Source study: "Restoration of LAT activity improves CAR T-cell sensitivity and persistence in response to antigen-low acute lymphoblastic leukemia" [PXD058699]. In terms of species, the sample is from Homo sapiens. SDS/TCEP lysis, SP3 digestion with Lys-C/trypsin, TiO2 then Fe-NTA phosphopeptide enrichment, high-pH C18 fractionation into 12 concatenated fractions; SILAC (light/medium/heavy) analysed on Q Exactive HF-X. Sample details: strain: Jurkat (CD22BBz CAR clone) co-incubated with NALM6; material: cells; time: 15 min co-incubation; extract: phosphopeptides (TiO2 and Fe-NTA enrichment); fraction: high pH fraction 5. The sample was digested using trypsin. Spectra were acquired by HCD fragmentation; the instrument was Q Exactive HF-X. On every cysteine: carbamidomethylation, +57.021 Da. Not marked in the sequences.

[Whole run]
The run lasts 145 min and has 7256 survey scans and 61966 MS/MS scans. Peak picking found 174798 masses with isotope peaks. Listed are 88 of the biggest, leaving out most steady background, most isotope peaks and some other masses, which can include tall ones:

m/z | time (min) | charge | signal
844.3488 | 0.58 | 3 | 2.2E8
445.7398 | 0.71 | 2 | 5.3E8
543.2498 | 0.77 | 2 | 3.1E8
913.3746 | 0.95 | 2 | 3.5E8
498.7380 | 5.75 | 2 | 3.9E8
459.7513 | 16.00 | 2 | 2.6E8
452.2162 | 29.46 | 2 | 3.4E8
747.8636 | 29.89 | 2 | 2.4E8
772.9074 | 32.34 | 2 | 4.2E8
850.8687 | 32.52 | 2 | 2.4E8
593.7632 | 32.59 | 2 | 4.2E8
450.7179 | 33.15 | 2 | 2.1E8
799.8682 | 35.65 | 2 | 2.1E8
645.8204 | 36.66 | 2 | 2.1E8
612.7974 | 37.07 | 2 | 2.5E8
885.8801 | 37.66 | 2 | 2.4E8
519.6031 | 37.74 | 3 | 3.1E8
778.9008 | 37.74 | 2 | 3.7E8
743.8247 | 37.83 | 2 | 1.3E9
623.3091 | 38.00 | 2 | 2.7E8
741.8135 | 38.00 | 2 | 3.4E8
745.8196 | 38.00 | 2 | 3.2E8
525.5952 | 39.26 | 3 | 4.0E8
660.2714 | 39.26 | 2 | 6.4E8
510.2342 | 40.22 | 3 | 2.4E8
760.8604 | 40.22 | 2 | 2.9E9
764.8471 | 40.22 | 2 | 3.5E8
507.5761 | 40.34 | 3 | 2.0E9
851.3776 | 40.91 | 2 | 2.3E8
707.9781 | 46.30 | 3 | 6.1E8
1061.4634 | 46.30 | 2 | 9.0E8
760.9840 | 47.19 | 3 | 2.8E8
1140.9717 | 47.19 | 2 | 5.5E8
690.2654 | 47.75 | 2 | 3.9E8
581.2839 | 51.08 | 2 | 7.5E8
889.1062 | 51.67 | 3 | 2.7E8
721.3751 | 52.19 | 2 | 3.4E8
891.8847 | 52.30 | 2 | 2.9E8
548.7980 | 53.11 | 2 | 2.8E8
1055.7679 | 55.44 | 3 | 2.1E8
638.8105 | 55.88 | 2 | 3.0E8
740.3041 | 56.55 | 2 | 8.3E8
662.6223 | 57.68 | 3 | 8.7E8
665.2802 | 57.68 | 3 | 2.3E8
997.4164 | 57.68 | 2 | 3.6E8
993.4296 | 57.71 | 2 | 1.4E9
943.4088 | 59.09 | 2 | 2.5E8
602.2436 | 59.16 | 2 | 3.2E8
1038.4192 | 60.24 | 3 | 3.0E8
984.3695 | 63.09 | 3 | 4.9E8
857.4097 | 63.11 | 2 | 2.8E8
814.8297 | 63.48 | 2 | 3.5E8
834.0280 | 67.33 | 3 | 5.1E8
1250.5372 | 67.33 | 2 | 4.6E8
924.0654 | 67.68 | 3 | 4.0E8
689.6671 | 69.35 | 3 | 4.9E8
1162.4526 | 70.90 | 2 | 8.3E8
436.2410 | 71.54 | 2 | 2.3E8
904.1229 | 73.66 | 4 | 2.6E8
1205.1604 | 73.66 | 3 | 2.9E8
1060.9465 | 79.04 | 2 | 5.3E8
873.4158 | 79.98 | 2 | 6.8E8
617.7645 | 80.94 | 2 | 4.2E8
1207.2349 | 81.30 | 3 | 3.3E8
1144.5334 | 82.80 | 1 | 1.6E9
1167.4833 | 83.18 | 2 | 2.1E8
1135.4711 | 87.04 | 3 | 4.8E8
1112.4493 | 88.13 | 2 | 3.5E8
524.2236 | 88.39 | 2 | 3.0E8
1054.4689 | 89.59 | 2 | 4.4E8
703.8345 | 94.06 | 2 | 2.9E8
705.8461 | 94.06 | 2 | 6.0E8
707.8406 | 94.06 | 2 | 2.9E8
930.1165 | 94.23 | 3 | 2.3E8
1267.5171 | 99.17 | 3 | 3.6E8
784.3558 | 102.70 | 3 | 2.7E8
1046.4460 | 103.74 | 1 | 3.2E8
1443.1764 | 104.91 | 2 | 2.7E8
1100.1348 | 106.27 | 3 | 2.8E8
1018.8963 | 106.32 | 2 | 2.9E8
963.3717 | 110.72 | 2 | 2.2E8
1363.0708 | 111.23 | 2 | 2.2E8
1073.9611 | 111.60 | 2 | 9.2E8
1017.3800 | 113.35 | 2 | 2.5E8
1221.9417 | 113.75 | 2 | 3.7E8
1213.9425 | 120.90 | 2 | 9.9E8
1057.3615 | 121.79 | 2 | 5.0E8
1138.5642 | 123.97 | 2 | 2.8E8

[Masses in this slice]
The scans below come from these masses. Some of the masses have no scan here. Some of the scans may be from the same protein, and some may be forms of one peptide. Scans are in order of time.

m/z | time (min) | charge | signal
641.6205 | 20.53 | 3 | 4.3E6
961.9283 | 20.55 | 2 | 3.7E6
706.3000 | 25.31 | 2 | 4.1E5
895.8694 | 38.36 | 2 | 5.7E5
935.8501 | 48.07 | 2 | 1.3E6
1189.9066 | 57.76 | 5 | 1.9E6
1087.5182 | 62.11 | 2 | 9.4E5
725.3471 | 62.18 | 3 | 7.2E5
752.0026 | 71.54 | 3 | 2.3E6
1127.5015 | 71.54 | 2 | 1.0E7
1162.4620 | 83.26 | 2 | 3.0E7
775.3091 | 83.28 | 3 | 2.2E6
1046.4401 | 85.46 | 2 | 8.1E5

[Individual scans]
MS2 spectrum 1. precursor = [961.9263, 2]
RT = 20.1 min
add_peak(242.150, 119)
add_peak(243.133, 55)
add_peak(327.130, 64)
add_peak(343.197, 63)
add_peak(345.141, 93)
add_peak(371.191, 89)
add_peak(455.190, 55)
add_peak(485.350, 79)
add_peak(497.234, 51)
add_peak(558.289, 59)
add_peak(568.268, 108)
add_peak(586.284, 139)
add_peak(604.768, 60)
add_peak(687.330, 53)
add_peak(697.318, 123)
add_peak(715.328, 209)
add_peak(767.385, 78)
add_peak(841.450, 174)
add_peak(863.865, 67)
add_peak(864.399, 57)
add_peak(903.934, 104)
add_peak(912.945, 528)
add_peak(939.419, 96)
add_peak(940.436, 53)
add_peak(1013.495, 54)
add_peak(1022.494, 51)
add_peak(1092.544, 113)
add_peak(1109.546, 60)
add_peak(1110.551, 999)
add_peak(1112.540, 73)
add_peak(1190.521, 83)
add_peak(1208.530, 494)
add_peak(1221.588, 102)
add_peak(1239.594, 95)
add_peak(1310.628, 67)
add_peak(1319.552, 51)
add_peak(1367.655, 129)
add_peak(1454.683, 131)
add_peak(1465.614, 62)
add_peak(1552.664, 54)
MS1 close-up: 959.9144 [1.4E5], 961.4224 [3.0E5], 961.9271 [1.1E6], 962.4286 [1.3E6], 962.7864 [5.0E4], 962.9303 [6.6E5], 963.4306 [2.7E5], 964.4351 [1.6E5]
Identified fragments: 485.350 -> y4+, 767.385 -> y6+ +S[Phospho]D, 939.419 -> y8+ +GD, 1208.530 -> y11+ +PGD, 604.768 -> y11++, 1465.614 -> y14+ +GAE, 1552.664 -> y15+ +S, 242.150 -> b3+ +AGL, 371.191 -> b4+ +E, 586.284 -> b7+ +SGA, 715.328 -> b8+ +E, 864.399 -> y7-H2O+, 841.450 -> y8-H3PO4+, 1013.495 -> y10-H3PO4+, 1110.551 -> y11-H3PO4+, 1190.521 -> y11-H2O+, 1239.594 -> y12-H3PO4+, 1319.552 -> y12-H2O+, 1310.628 -> y13-H3PO4+, 1367.655 -> y14-H3PO4+, 1454.683 -> y15-H3PO4+, 497.234 -> b6-H2O+, 568.268 -> b7-H2O+, 697.318 -> b8-H2O+, 343.197 -> a4+, 558.289 -> a7+, 687.330 -> a8+, 912.945 -> precursor-H3PO4++, 243.133 -> internal LE, 327.130 -> internal PGDG, 345.141 -> internal ESGA
Proposed peptides:
  AGLESGAEPGDGDS[Phospho]DTTK[Label:2H(4)]K[Label:2H(4)], 90%
From: H/ACA ribonucleoprotein complex subunit DKC1 (DKC1, O60832)

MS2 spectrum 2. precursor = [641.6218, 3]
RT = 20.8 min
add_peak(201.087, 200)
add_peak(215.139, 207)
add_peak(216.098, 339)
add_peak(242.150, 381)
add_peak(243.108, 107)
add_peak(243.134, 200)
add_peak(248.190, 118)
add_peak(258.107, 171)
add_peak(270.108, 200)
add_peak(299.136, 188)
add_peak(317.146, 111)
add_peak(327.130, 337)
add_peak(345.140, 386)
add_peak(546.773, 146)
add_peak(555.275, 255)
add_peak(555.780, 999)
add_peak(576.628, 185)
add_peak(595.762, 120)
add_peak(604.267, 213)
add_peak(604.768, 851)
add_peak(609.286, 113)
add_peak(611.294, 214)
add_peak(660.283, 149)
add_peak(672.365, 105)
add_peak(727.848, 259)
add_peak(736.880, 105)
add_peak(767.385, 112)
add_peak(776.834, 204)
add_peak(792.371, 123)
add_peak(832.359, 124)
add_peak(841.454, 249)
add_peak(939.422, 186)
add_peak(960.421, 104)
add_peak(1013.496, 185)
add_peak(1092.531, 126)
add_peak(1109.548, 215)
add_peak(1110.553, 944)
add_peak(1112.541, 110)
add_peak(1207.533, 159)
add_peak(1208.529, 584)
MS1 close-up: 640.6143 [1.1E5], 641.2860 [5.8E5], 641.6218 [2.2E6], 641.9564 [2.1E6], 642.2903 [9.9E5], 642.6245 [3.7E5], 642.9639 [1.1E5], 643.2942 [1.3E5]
Identified fragments: 767.385 -> y6+, 939.422 -> y8+ +GD, 1208.529 -> y11+ +PGD, 604.768 -> y11++, 776.834 -> y15++, 242.150 -> b3+ +AGL, 841.454 -> y8-H3PO4+, 1013.496 -> y10-H3PO4+, 1110.553 -> y11-H3PO4+, 555.780 -> y11-H3PO4++, 595.762 -> y11-H2O++, 660.283 -> y12-H2O++, 727.848 -> y15-H3PO4++, 792.371 -> y16-H3PO4++, 201.087 -> internal AE, 215.139 -> internal LE-CO, 216.098 -> internal SGA, 243.134 -> internal LE, 258.107 -> internal GAE, 270.108 -> internal PGD, 327.130 -> internal PGDG, 345.140 -> internal ESGA
Proposed peptides:
  AGLESGAEPGDGDS[Phospho]DTTK[Label:2H(4)]K[Label:2H(4)], 40%
  AGLESGAEPGDGDSDT[Phospho]TK[Label:2H(4)]K[Label:2H(4)], 25%
  AGLESGAEPGDGDSDTT[Phospho]K[Label:2H(4)]K[Label:2H(4)], 20%
The site of the modification is ambiguous.
From: H/ACA ribonucleoprotein complex subunit DKC1 (DKC1, O60832)

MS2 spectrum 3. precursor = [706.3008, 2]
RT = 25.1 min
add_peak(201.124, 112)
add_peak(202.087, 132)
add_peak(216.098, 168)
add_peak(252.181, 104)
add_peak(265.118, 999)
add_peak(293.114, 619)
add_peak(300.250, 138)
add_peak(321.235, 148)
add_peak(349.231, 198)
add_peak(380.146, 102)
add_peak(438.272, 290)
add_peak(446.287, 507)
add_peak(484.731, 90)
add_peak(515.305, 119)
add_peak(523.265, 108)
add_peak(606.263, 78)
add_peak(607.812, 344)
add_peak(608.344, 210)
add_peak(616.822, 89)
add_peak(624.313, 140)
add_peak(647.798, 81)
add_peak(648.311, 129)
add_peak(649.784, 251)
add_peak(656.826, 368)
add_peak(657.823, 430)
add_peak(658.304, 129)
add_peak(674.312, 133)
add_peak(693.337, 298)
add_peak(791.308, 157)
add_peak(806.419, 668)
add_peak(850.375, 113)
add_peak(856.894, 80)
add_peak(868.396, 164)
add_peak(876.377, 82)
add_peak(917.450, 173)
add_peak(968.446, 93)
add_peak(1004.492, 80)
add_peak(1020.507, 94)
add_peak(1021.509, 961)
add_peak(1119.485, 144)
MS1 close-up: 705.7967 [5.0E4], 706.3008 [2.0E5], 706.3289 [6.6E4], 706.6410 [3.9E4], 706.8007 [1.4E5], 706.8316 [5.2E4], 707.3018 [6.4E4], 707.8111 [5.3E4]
Identified fragments: 523.265 -> y4+, 624.313 -> y5+ +T, 791.308 -> y6+ +S[Phospho], 1119.485 -> y9+ +SQL, 293.114 -> b2+ +YE, 380.146 -> b3+ +S, 693.337 -> y6-H3PO4+, 806.419 -> y7-H3PO4+, 1021.509 -> y9-H3PO4+, 265.118 -> a2+, 216.098 -> internal SQ
Proposed peptides:
  YESQLS[Phospho]TNEEK[Label:2H(4)], 98%
From: Zinc transporter ZIP6 (SLC39A6, Q13433)

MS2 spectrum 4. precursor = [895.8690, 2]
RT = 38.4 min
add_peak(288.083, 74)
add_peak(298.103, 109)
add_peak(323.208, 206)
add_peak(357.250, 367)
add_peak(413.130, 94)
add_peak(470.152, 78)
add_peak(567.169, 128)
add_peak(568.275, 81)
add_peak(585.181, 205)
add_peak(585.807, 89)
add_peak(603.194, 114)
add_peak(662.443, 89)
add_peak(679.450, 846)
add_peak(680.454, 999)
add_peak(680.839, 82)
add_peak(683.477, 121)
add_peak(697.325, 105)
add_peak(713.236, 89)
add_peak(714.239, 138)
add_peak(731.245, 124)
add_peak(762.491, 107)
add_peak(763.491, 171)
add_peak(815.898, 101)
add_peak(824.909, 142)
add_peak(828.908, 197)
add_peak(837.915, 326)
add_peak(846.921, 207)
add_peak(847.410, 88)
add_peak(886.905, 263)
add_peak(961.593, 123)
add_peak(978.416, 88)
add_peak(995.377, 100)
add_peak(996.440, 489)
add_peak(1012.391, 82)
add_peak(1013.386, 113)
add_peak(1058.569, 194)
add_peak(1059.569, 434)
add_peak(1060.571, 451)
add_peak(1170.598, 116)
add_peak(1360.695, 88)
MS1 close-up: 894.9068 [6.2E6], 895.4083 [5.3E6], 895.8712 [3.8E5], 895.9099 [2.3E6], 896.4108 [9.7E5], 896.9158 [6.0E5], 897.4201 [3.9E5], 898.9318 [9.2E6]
Identified fragments: 996.440 -> y10+, 978.416 -> y10-H2O+, 568.275 -> b7-H3PO4+, 697.325 -> b8-H3PO4+
Proposed peptides:
  AGLES[Phospho]GAEPGDGDSDTTK[Label:2H(4)], 60%
  another sequence or form, 40%
From: H/ACA ribonucleoprotein complex subunit DKC1 (DKC1, O60832), if the peptide is right

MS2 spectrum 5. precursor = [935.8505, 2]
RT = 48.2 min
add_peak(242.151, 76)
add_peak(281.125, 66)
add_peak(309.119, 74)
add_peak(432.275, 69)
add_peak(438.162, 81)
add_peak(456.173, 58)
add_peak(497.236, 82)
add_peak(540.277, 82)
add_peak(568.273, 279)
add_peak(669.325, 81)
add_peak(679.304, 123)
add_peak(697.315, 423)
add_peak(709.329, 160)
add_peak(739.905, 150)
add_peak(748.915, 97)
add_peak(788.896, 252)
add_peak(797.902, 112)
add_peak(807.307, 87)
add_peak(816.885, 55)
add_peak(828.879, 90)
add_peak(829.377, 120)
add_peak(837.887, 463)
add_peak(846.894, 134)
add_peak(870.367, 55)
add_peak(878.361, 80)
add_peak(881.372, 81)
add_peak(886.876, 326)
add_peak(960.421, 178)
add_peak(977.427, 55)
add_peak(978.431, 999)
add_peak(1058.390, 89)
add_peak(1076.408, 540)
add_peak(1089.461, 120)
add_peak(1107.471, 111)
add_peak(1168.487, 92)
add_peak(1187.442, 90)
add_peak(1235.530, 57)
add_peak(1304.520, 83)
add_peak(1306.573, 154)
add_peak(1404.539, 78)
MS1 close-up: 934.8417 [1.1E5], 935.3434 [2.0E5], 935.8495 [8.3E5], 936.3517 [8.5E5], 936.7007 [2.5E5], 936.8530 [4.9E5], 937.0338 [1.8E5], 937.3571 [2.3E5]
Identified fragments: 807.307 -> y7+, 1076.408 -> y10+ +PGD, 242.151 -> b3+ +AGL, 709.329 -> y7-H3PO4+, 881.372 -> y9-H3PO4+, 978.431 -> y10-H3PO4+, 1058.390 -> y10-H2O+, 1107.471 -> y11-H3PO4+, 1187.442 -> y11-H2O+, 1235.530 -> y13-H3PO4+, 497.236 -> b6-H3PO4+, 568.273 -> b7-H3PO4+, 697.315 -> b8-H3PO4+, 886.876 -> precursor-H3PO4++
Proposed peptides:
  AGLES[Phospho]GAEPGDGDS[Phospho]DTTK[Label:2H(4)], 30%
  AGLES[Phospho]GAEPGDGDSDTT[Phospho]K[Label:2H(4)], 30%
  AGLES[Phospho]GAEPGDGDSDT[Phospho]TK[Label:2H(4)], 25%
The site of the modification is ambiguous.
From: H/ACA ribonucleoprotein complex subunit DKC1 (DKC1, O60832)

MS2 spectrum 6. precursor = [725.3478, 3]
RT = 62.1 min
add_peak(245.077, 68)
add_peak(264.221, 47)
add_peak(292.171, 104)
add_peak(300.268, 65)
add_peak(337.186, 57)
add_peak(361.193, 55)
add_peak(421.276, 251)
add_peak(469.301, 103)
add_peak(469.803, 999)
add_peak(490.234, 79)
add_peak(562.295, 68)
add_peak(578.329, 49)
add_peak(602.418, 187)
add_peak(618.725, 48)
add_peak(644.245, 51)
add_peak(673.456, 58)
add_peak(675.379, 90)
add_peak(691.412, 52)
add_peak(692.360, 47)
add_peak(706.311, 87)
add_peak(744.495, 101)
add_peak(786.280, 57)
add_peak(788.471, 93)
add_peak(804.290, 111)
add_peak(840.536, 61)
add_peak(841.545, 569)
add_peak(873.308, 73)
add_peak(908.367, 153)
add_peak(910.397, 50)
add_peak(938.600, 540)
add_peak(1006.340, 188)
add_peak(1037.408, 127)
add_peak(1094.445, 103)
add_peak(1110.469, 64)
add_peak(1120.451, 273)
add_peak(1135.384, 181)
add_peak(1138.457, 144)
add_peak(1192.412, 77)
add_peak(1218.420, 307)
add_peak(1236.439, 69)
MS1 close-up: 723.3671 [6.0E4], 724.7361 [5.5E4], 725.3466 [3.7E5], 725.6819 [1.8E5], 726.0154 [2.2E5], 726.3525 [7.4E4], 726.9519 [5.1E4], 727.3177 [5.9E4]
Identified fragments: 264.221 -> y2+ +IK[Label:2H(4)], 602.418 -> y5+ +PQL, 673.456 -> y6+ +A, 744.495 -> y7+ +A, 841.545 -> y8+ +P, 421.276 -> y8++, 938.600 -> y9+ +P, 469.803 -> y9++, 292.171 -> b2+ +R[Label:13C(6)]E, 804.290 -> b6+, 1006.340 -> b8+ +SD, 1135.384 -> b9+ +E, 1236.439 -> b10+ +T, 618.725 -> b10++, 361.193 -> b3-H3PO4+, 490.234 -> b4-H3PO4+, 706.311 -> b6-H3PO4+, 786.280 -> b6-H2O+, 873.308 -> b7-H2O+, 908.367 -> b8-H3PO4+, 1037.408 -> b9-H3PO4+, 1138.457 -> b10-H3PO4+, 1218.420 -> b10-H2O+, 245.077 -> internal DE, 337.186 -> internal PPAA, 562.295 -> internal PPAAPQ, 578.329 -> internal PAAPQL
Proposed peptides:
  R[Label:13C(6)]ES[Phospho]ESESDETPPAAPQLIK[Label:2H(4)], 90%
  R[Label:13C(6)]ESES[Phospho]ESDETPPAAPQLIK[Label:2H(4)], 5%
The site of the modification is ambiguous.
From: H/ACA ribonucleoprotein complex subunit DKC1 (DKC1, O60832)

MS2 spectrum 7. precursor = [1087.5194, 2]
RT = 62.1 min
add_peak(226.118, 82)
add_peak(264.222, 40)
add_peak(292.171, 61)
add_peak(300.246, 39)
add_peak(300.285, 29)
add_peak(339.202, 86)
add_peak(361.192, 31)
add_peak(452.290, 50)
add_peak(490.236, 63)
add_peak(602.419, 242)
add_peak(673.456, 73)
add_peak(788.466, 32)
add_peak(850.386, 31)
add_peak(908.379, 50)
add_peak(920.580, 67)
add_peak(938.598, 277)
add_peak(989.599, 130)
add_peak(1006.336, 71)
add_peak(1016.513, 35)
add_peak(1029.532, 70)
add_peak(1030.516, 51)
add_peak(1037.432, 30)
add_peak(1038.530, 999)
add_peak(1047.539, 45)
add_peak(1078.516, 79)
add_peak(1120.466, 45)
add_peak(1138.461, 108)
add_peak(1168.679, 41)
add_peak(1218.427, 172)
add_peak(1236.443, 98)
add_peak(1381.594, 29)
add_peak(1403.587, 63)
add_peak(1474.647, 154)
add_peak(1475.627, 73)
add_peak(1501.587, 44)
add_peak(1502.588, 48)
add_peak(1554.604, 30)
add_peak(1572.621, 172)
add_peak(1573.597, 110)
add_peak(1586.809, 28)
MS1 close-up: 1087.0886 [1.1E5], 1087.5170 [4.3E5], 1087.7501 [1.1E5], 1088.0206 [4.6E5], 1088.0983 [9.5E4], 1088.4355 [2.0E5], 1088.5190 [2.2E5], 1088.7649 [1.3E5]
The same neutral mass as scan 6, in a different charge state and at about the same time. The peaks in common include scan 6's b2+, b8+, b10+, y2+, y5+, y6+ and y9+.
Identified fragments: 264.222 -> y2+ +IK[Label:2H(4)], 602.419 -> y5+ +PQL, 673.456 -> y6+ +A, 938.598 -> y9+ +PPA, 1168.679 -> y11+ +ET, 1586.809 -> y15+, 292.171 -> b2+ +R[Label:13C(6)]E, 1006.336 -> b8+, 1236.443 -> b10+ +ET, 1501.587 -> b13+ +PPA, 1572.621 -> b14+ +A, 361.192 -> b3-H3PO4+, 490.236 -> b4-H3PO4+, 908.379 -> b8-H3PO4+, 1138.461 -> b10-H3PO4+, 1218.427 -> b10-H2O+, 1403.587 -> b13-H3PO4+, 1474.647 -> b14-H3PO4+, 1554.604 -> b14-H2O+, 850.386 -> b16-H3PO4++, 1038.530 -> precursor-H3PO4++, 1078.516 -> precursor-H2O++, 226.118 -> internal PQ, 339.202 -> internal PQL, 452.290 -> internal PQLI, 1502.588 -> b13+ isotope
Proposed peptides:
  R[Label:13C(6)]ES[Phospho]ESESDETPPAAPQLIK[Label:2H(4)], 90%
From: H/ACA ribonucleoprotein complex subunit DKC1 (DKC1, O60832)

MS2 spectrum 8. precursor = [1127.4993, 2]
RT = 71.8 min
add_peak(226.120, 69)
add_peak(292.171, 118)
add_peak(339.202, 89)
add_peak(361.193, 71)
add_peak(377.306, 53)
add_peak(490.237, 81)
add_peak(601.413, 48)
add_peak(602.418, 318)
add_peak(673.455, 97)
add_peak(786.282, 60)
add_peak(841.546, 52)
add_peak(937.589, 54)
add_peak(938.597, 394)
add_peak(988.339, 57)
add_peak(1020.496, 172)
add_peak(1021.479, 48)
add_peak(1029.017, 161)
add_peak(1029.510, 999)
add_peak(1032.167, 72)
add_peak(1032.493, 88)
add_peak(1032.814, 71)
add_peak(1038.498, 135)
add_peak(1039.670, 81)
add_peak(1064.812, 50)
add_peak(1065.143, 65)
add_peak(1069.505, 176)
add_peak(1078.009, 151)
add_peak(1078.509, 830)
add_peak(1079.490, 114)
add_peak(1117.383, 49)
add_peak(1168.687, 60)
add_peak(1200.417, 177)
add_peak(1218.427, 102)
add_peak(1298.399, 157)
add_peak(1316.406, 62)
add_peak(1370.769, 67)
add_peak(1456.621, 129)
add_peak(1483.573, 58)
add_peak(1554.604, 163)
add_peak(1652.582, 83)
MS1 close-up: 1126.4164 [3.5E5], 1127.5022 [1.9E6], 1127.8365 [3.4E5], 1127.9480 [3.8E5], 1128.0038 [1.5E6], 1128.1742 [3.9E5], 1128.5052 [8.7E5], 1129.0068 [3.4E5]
Compared with scan 7, this peptide measures about 79.96 Da heavier. Shared peaks include scan 7's b2+, y5+, y6+, y9+ and y11+. Shifted by that mass: scan 7's b10+ to 1316.406, b14+ to 1652.582.
Identified fragments: 377.306 -> y3+ +LIK[Label:2H(4)], 602.418 -> y5+ +PQ, 673.455 -> y6+ +A, 841.546 -> y8+ +PA, 938.597 -> y9+ +P, 1168.687 -> y11+ +ET, 292.171 -> b2+ +R[Label:13C(6)]E, 1316.406 -> b10+, 1652.582 -> b14+, 361.193 -> b3-H3PO4+, 490.237 -> b4-H3PO4+, 786.282 -> b6-H3PO4+, 988.339 -> b8-H3PO4+, 1117.383 -> b9-H3PO4+, 1218.427 -> b10-H3PO4+, 1298.399 -> b10-H2O+, 1483.573 -> b13-H3PO4+, 1554.604 -> b14-H3PO4+, 1078.509 -> precursor-H3PO4++, 226.120 -> internal PQ, 339.202 -> internal PQL
Proposed peptides:
  R[Label:13C(6)]ES[Phospho]ES[Phospho]ESDETPPAAPQLIK[Label:2H(4)], 85%
  R[Label:13C(6)]ES[Phospho]ESES[Phospho]DETPPAAPQLIK[Label:2H(4)], 10%
The site of the modification is ambiguous.
From: H/ACA ribonucleoprotein complex subunit DKC1 (DKC1, O60832)

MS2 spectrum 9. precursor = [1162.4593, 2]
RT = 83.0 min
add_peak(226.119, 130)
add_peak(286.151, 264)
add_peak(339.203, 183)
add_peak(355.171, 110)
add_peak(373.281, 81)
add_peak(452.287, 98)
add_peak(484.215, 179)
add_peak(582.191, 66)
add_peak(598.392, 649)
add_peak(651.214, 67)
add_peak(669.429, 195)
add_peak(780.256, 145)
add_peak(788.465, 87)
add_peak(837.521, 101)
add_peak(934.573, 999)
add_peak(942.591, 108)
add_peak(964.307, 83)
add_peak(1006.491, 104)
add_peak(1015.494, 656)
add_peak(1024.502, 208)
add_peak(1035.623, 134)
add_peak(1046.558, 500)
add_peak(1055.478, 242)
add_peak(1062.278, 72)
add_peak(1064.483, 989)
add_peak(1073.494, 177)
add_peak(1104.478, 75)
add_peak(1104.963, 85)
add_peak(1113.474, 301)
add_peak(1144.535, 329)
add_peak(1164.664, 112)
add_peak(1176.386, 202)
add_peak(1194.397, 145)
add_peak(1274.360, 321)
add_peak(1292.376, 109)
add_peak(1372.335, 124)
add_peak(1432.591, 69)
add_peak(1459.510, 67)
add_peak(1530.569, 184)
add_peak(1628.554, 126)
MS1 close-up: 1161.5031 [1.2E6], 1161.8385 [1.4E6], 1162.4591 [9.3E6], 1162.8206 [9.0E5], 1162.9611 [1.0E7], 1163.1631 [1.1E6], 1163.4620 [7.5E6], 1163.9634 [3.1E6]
Identified fragments: 373.281 -> y3+ +LIK, 598.392 -> y5+ +PQ, 669.429 -> y6+ +A, 837.521 -> y8+ +PA, 934.573 -> y9+ +P, 1035.623 -> y10+ +T, 1164.664 -> y11+ +E, 286.151 -> b2+ +RE, 582.191 -> b4+ +S[Phospho]E, 355.171 -> b3-H3PO4+, 484.215 -> b4-H3PO4+, 651.214 -> b5-H3PO4+, 780.256 -> b6-H3PO4+, 1062.278 -> b8-H3PO4+, 1292.376 -> b10-H3PO4+, 1372.335 -> b10-H2O+, 1628.554 -> b14-H3PO4+, 1113.474 -> precursor-H3PO4++, 226.119 -> internal PQ, 339.203 -> internal PQL, 452.287 -> internal PQLI
Proposed peptides:
  RES[Phospho]ES[Phospho]ES[Phospho]DETPPAAPQLIK, 98%
From: H/ACA ribonucleoprotein complex subunit DKC1 (DKC1, O60832)

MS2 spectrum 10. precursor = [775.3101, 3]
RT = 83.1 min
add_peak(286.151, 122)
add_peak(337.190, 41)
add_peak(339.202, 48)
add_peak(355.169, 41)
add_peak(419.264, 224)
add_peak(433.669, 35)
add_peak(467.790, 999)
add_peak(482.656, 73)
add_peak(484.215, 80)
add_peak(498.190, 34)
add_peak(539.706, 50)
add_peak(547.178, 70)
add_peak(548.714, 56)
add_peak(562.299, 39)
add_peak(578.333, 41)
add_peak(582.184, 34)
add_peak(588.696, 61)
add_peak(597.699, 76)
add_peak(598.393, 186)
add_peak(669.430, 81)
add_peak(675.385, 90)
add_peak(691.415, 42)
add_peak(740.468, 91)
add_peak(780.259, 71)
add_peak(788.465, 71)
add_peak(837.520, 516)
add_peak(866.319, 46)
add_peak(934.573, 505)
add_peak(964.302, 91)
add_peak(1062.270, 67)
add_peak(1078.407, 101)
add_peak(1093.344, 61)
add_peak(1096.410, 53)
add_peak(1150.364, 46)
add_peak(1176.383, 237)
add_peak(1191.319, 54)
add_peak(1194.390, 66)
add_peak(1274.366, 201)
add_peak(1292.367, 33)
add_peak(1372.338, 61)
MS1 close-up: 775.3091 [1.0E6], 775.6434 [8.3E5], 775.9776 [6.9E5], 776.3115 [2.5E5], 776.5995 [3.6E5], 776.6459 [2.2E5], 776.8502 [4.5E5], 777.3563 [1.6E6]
Same neutral mass as scan 9, at another charge and at about the same time. Shared peaks include scan 9's b2+, y5+, y6+, y8+ and y9+.
Identified fragments: 598.393 -> y5+, 669.430 -> y6+ +A, 740.468 -> y7+ +A, 837.520 -> y8+ +P, 419.264 -> y8++, 934.573 -> y9+ +P, 467.790 -> y9++, 286.151 -> b2+ +RE, 355.169 -> b3-H3PO4+, 484.215 -> b4-H3PO4+, 780.259 -> b6-H3PO4+, 1191.319 -> b9-H3PO4+, 1292.367 -> b10-H3PO4+, 1372.338 -> b10-H2O+, 337.190 -> internal PPAA, 339.202 -> internal PQL, 562.299 -> internal PPAAPQ, 578.333 -> internal PAAPQL
Proposed peptides:
  RES[Phospho]ES[Phospho]ES[Phospho]DETPPAAPQLIK, 95%
From: H/ACA ribonucleoprotein complex subunit DKC1 (DKC1, O60832)

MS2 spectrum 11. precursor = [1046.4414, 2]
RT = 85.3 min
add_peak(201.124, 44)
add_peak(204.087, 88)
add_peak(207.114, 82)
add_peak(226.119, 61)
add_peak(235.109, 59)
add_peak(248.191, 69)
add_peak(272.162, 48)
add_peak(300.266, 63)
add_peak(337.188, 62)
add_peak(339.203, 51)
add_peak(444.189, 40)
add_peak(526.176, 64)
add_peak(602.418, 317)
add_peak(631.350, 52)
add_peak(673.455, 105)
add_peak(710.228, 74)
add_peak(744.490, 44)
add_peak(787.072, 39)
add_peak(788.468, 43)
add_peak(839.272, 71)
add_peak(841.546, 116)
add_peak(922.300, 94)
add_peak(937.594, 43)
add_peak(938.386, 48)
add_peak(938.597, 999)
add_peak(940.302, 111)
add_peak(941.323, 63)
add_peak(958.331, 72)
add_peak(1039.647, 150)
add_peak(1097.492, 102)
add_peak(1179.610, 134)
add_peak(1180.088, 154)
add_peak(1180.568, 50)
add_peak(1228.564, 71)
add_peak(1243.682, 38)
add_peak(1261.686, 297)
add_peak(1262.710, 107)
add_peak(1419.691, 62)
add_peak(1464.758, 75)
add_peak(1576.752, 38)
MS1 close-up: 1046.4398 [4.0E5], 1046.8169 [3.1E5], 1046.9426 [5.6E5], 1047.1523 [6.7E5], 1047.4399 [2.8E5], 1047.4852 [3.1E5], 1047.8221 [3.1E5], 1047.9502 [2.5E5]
Identified fragments: 602.418 -> y5+, 673.455 -> y6+ +A, 744.490 -> y7+ +A, 841.546 -> y8+ +P, 938.597 -> y9+ +P, 1039.647 -> y10+ +T, 226.119 -> internal PQ, 337.188 -> internal PPAA, 339.203 -> internal PQL
Proposed peptides:
  ESES[Phospho]ES[Phospho]DETPPAAPQLIK[Label:2H(4)], 40%
  ES[Phospho]ESES[Phospho]DETPPAAPQLIK[Label:2H(4)], 35%
  ES[Phospho]ES[Phospho]ESDETPPAAPQLIK[Label:2H(4)], 15%
The site of the modification is ambiguous.
From: H/ACA ribonucleoprotein complex subunit DKC1 (DKC1, O60832)

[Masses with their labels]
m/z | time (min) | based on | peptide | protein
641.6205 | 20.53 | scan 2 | AGLESGAEPGDGDS[Phospho]DTTK[Label:2H(4)]K[Label:2H(4)] (site uncertain) | DKC1
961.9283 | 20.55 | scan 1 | AGLESGAEPGDGDS[Phospho]DTTK[Label:2H(4)]K[Label:2H(4)] | DKC1
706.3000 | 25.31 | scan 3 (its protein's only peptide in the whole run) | YESQLS[Phospho]TNEEK[Label:2H(4)] | SLC39A6 (rests on one peptide)
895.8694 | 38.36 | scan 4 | AGLES[Phospho]GAEPGDGDSDTTK[Label:2H(4)] (uncertain) | DKC1, if the peptide is right
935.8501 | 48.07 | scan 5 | AGLES[Phospho]GAEPGDGDS[Phospho]DTTK[Label:2H(4)] (site uncertain) | DKC1
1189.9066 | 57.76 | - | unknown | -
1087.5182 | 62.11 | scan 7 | R[Label:13C(6)]ES[Phospho]ESESDETPPAAPQLIK[Label:2H(4)] | DKC1
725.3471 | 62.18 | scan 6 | R[Label:13C(6)]ES[Phospho]ESESDETPPAAPQLIK[Label:2H(4)] (site uncertain) | DKC1
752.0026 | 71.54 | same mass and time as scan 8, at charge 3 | R[Label:13C(6)]ES[Phospho]ES[Phospho]ESDETPPAAPQLIK[Label:2H(4)] (site uncertain) | DKC1
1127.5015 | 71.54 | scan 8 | R[Label:13C(6)]ES[Phospho]ES[Phospho]ESDETPPAAPQLIK[Label:2H(4)] (site uncertain) | DKC1
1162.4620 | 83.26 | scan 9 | RES[Phospho]ES[Phospho]ES[Phospho]DETPPAAPQLIK | DKC1
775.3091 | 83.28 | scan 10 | RES[Phospho]ES[Phospho]ES[Phospho]DETPPAAPQLIK | DKC1
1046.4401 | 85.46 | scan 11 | ESES[Phospho]ES[Phospho]DETPPAAPQLIK[Label:2H(4)] (site uncertain) | DKC1

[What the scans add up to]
- Scans 1, 2, 5, 6, 7, 8, 9, 10 and 11: 4 peptides of H/ACA ribonucleoprotein complex subunit DKC1 (DKC1, O60832). These scans cover residues 449-467 and 481-499 of its 514 residues. Scan 4 may belong here too.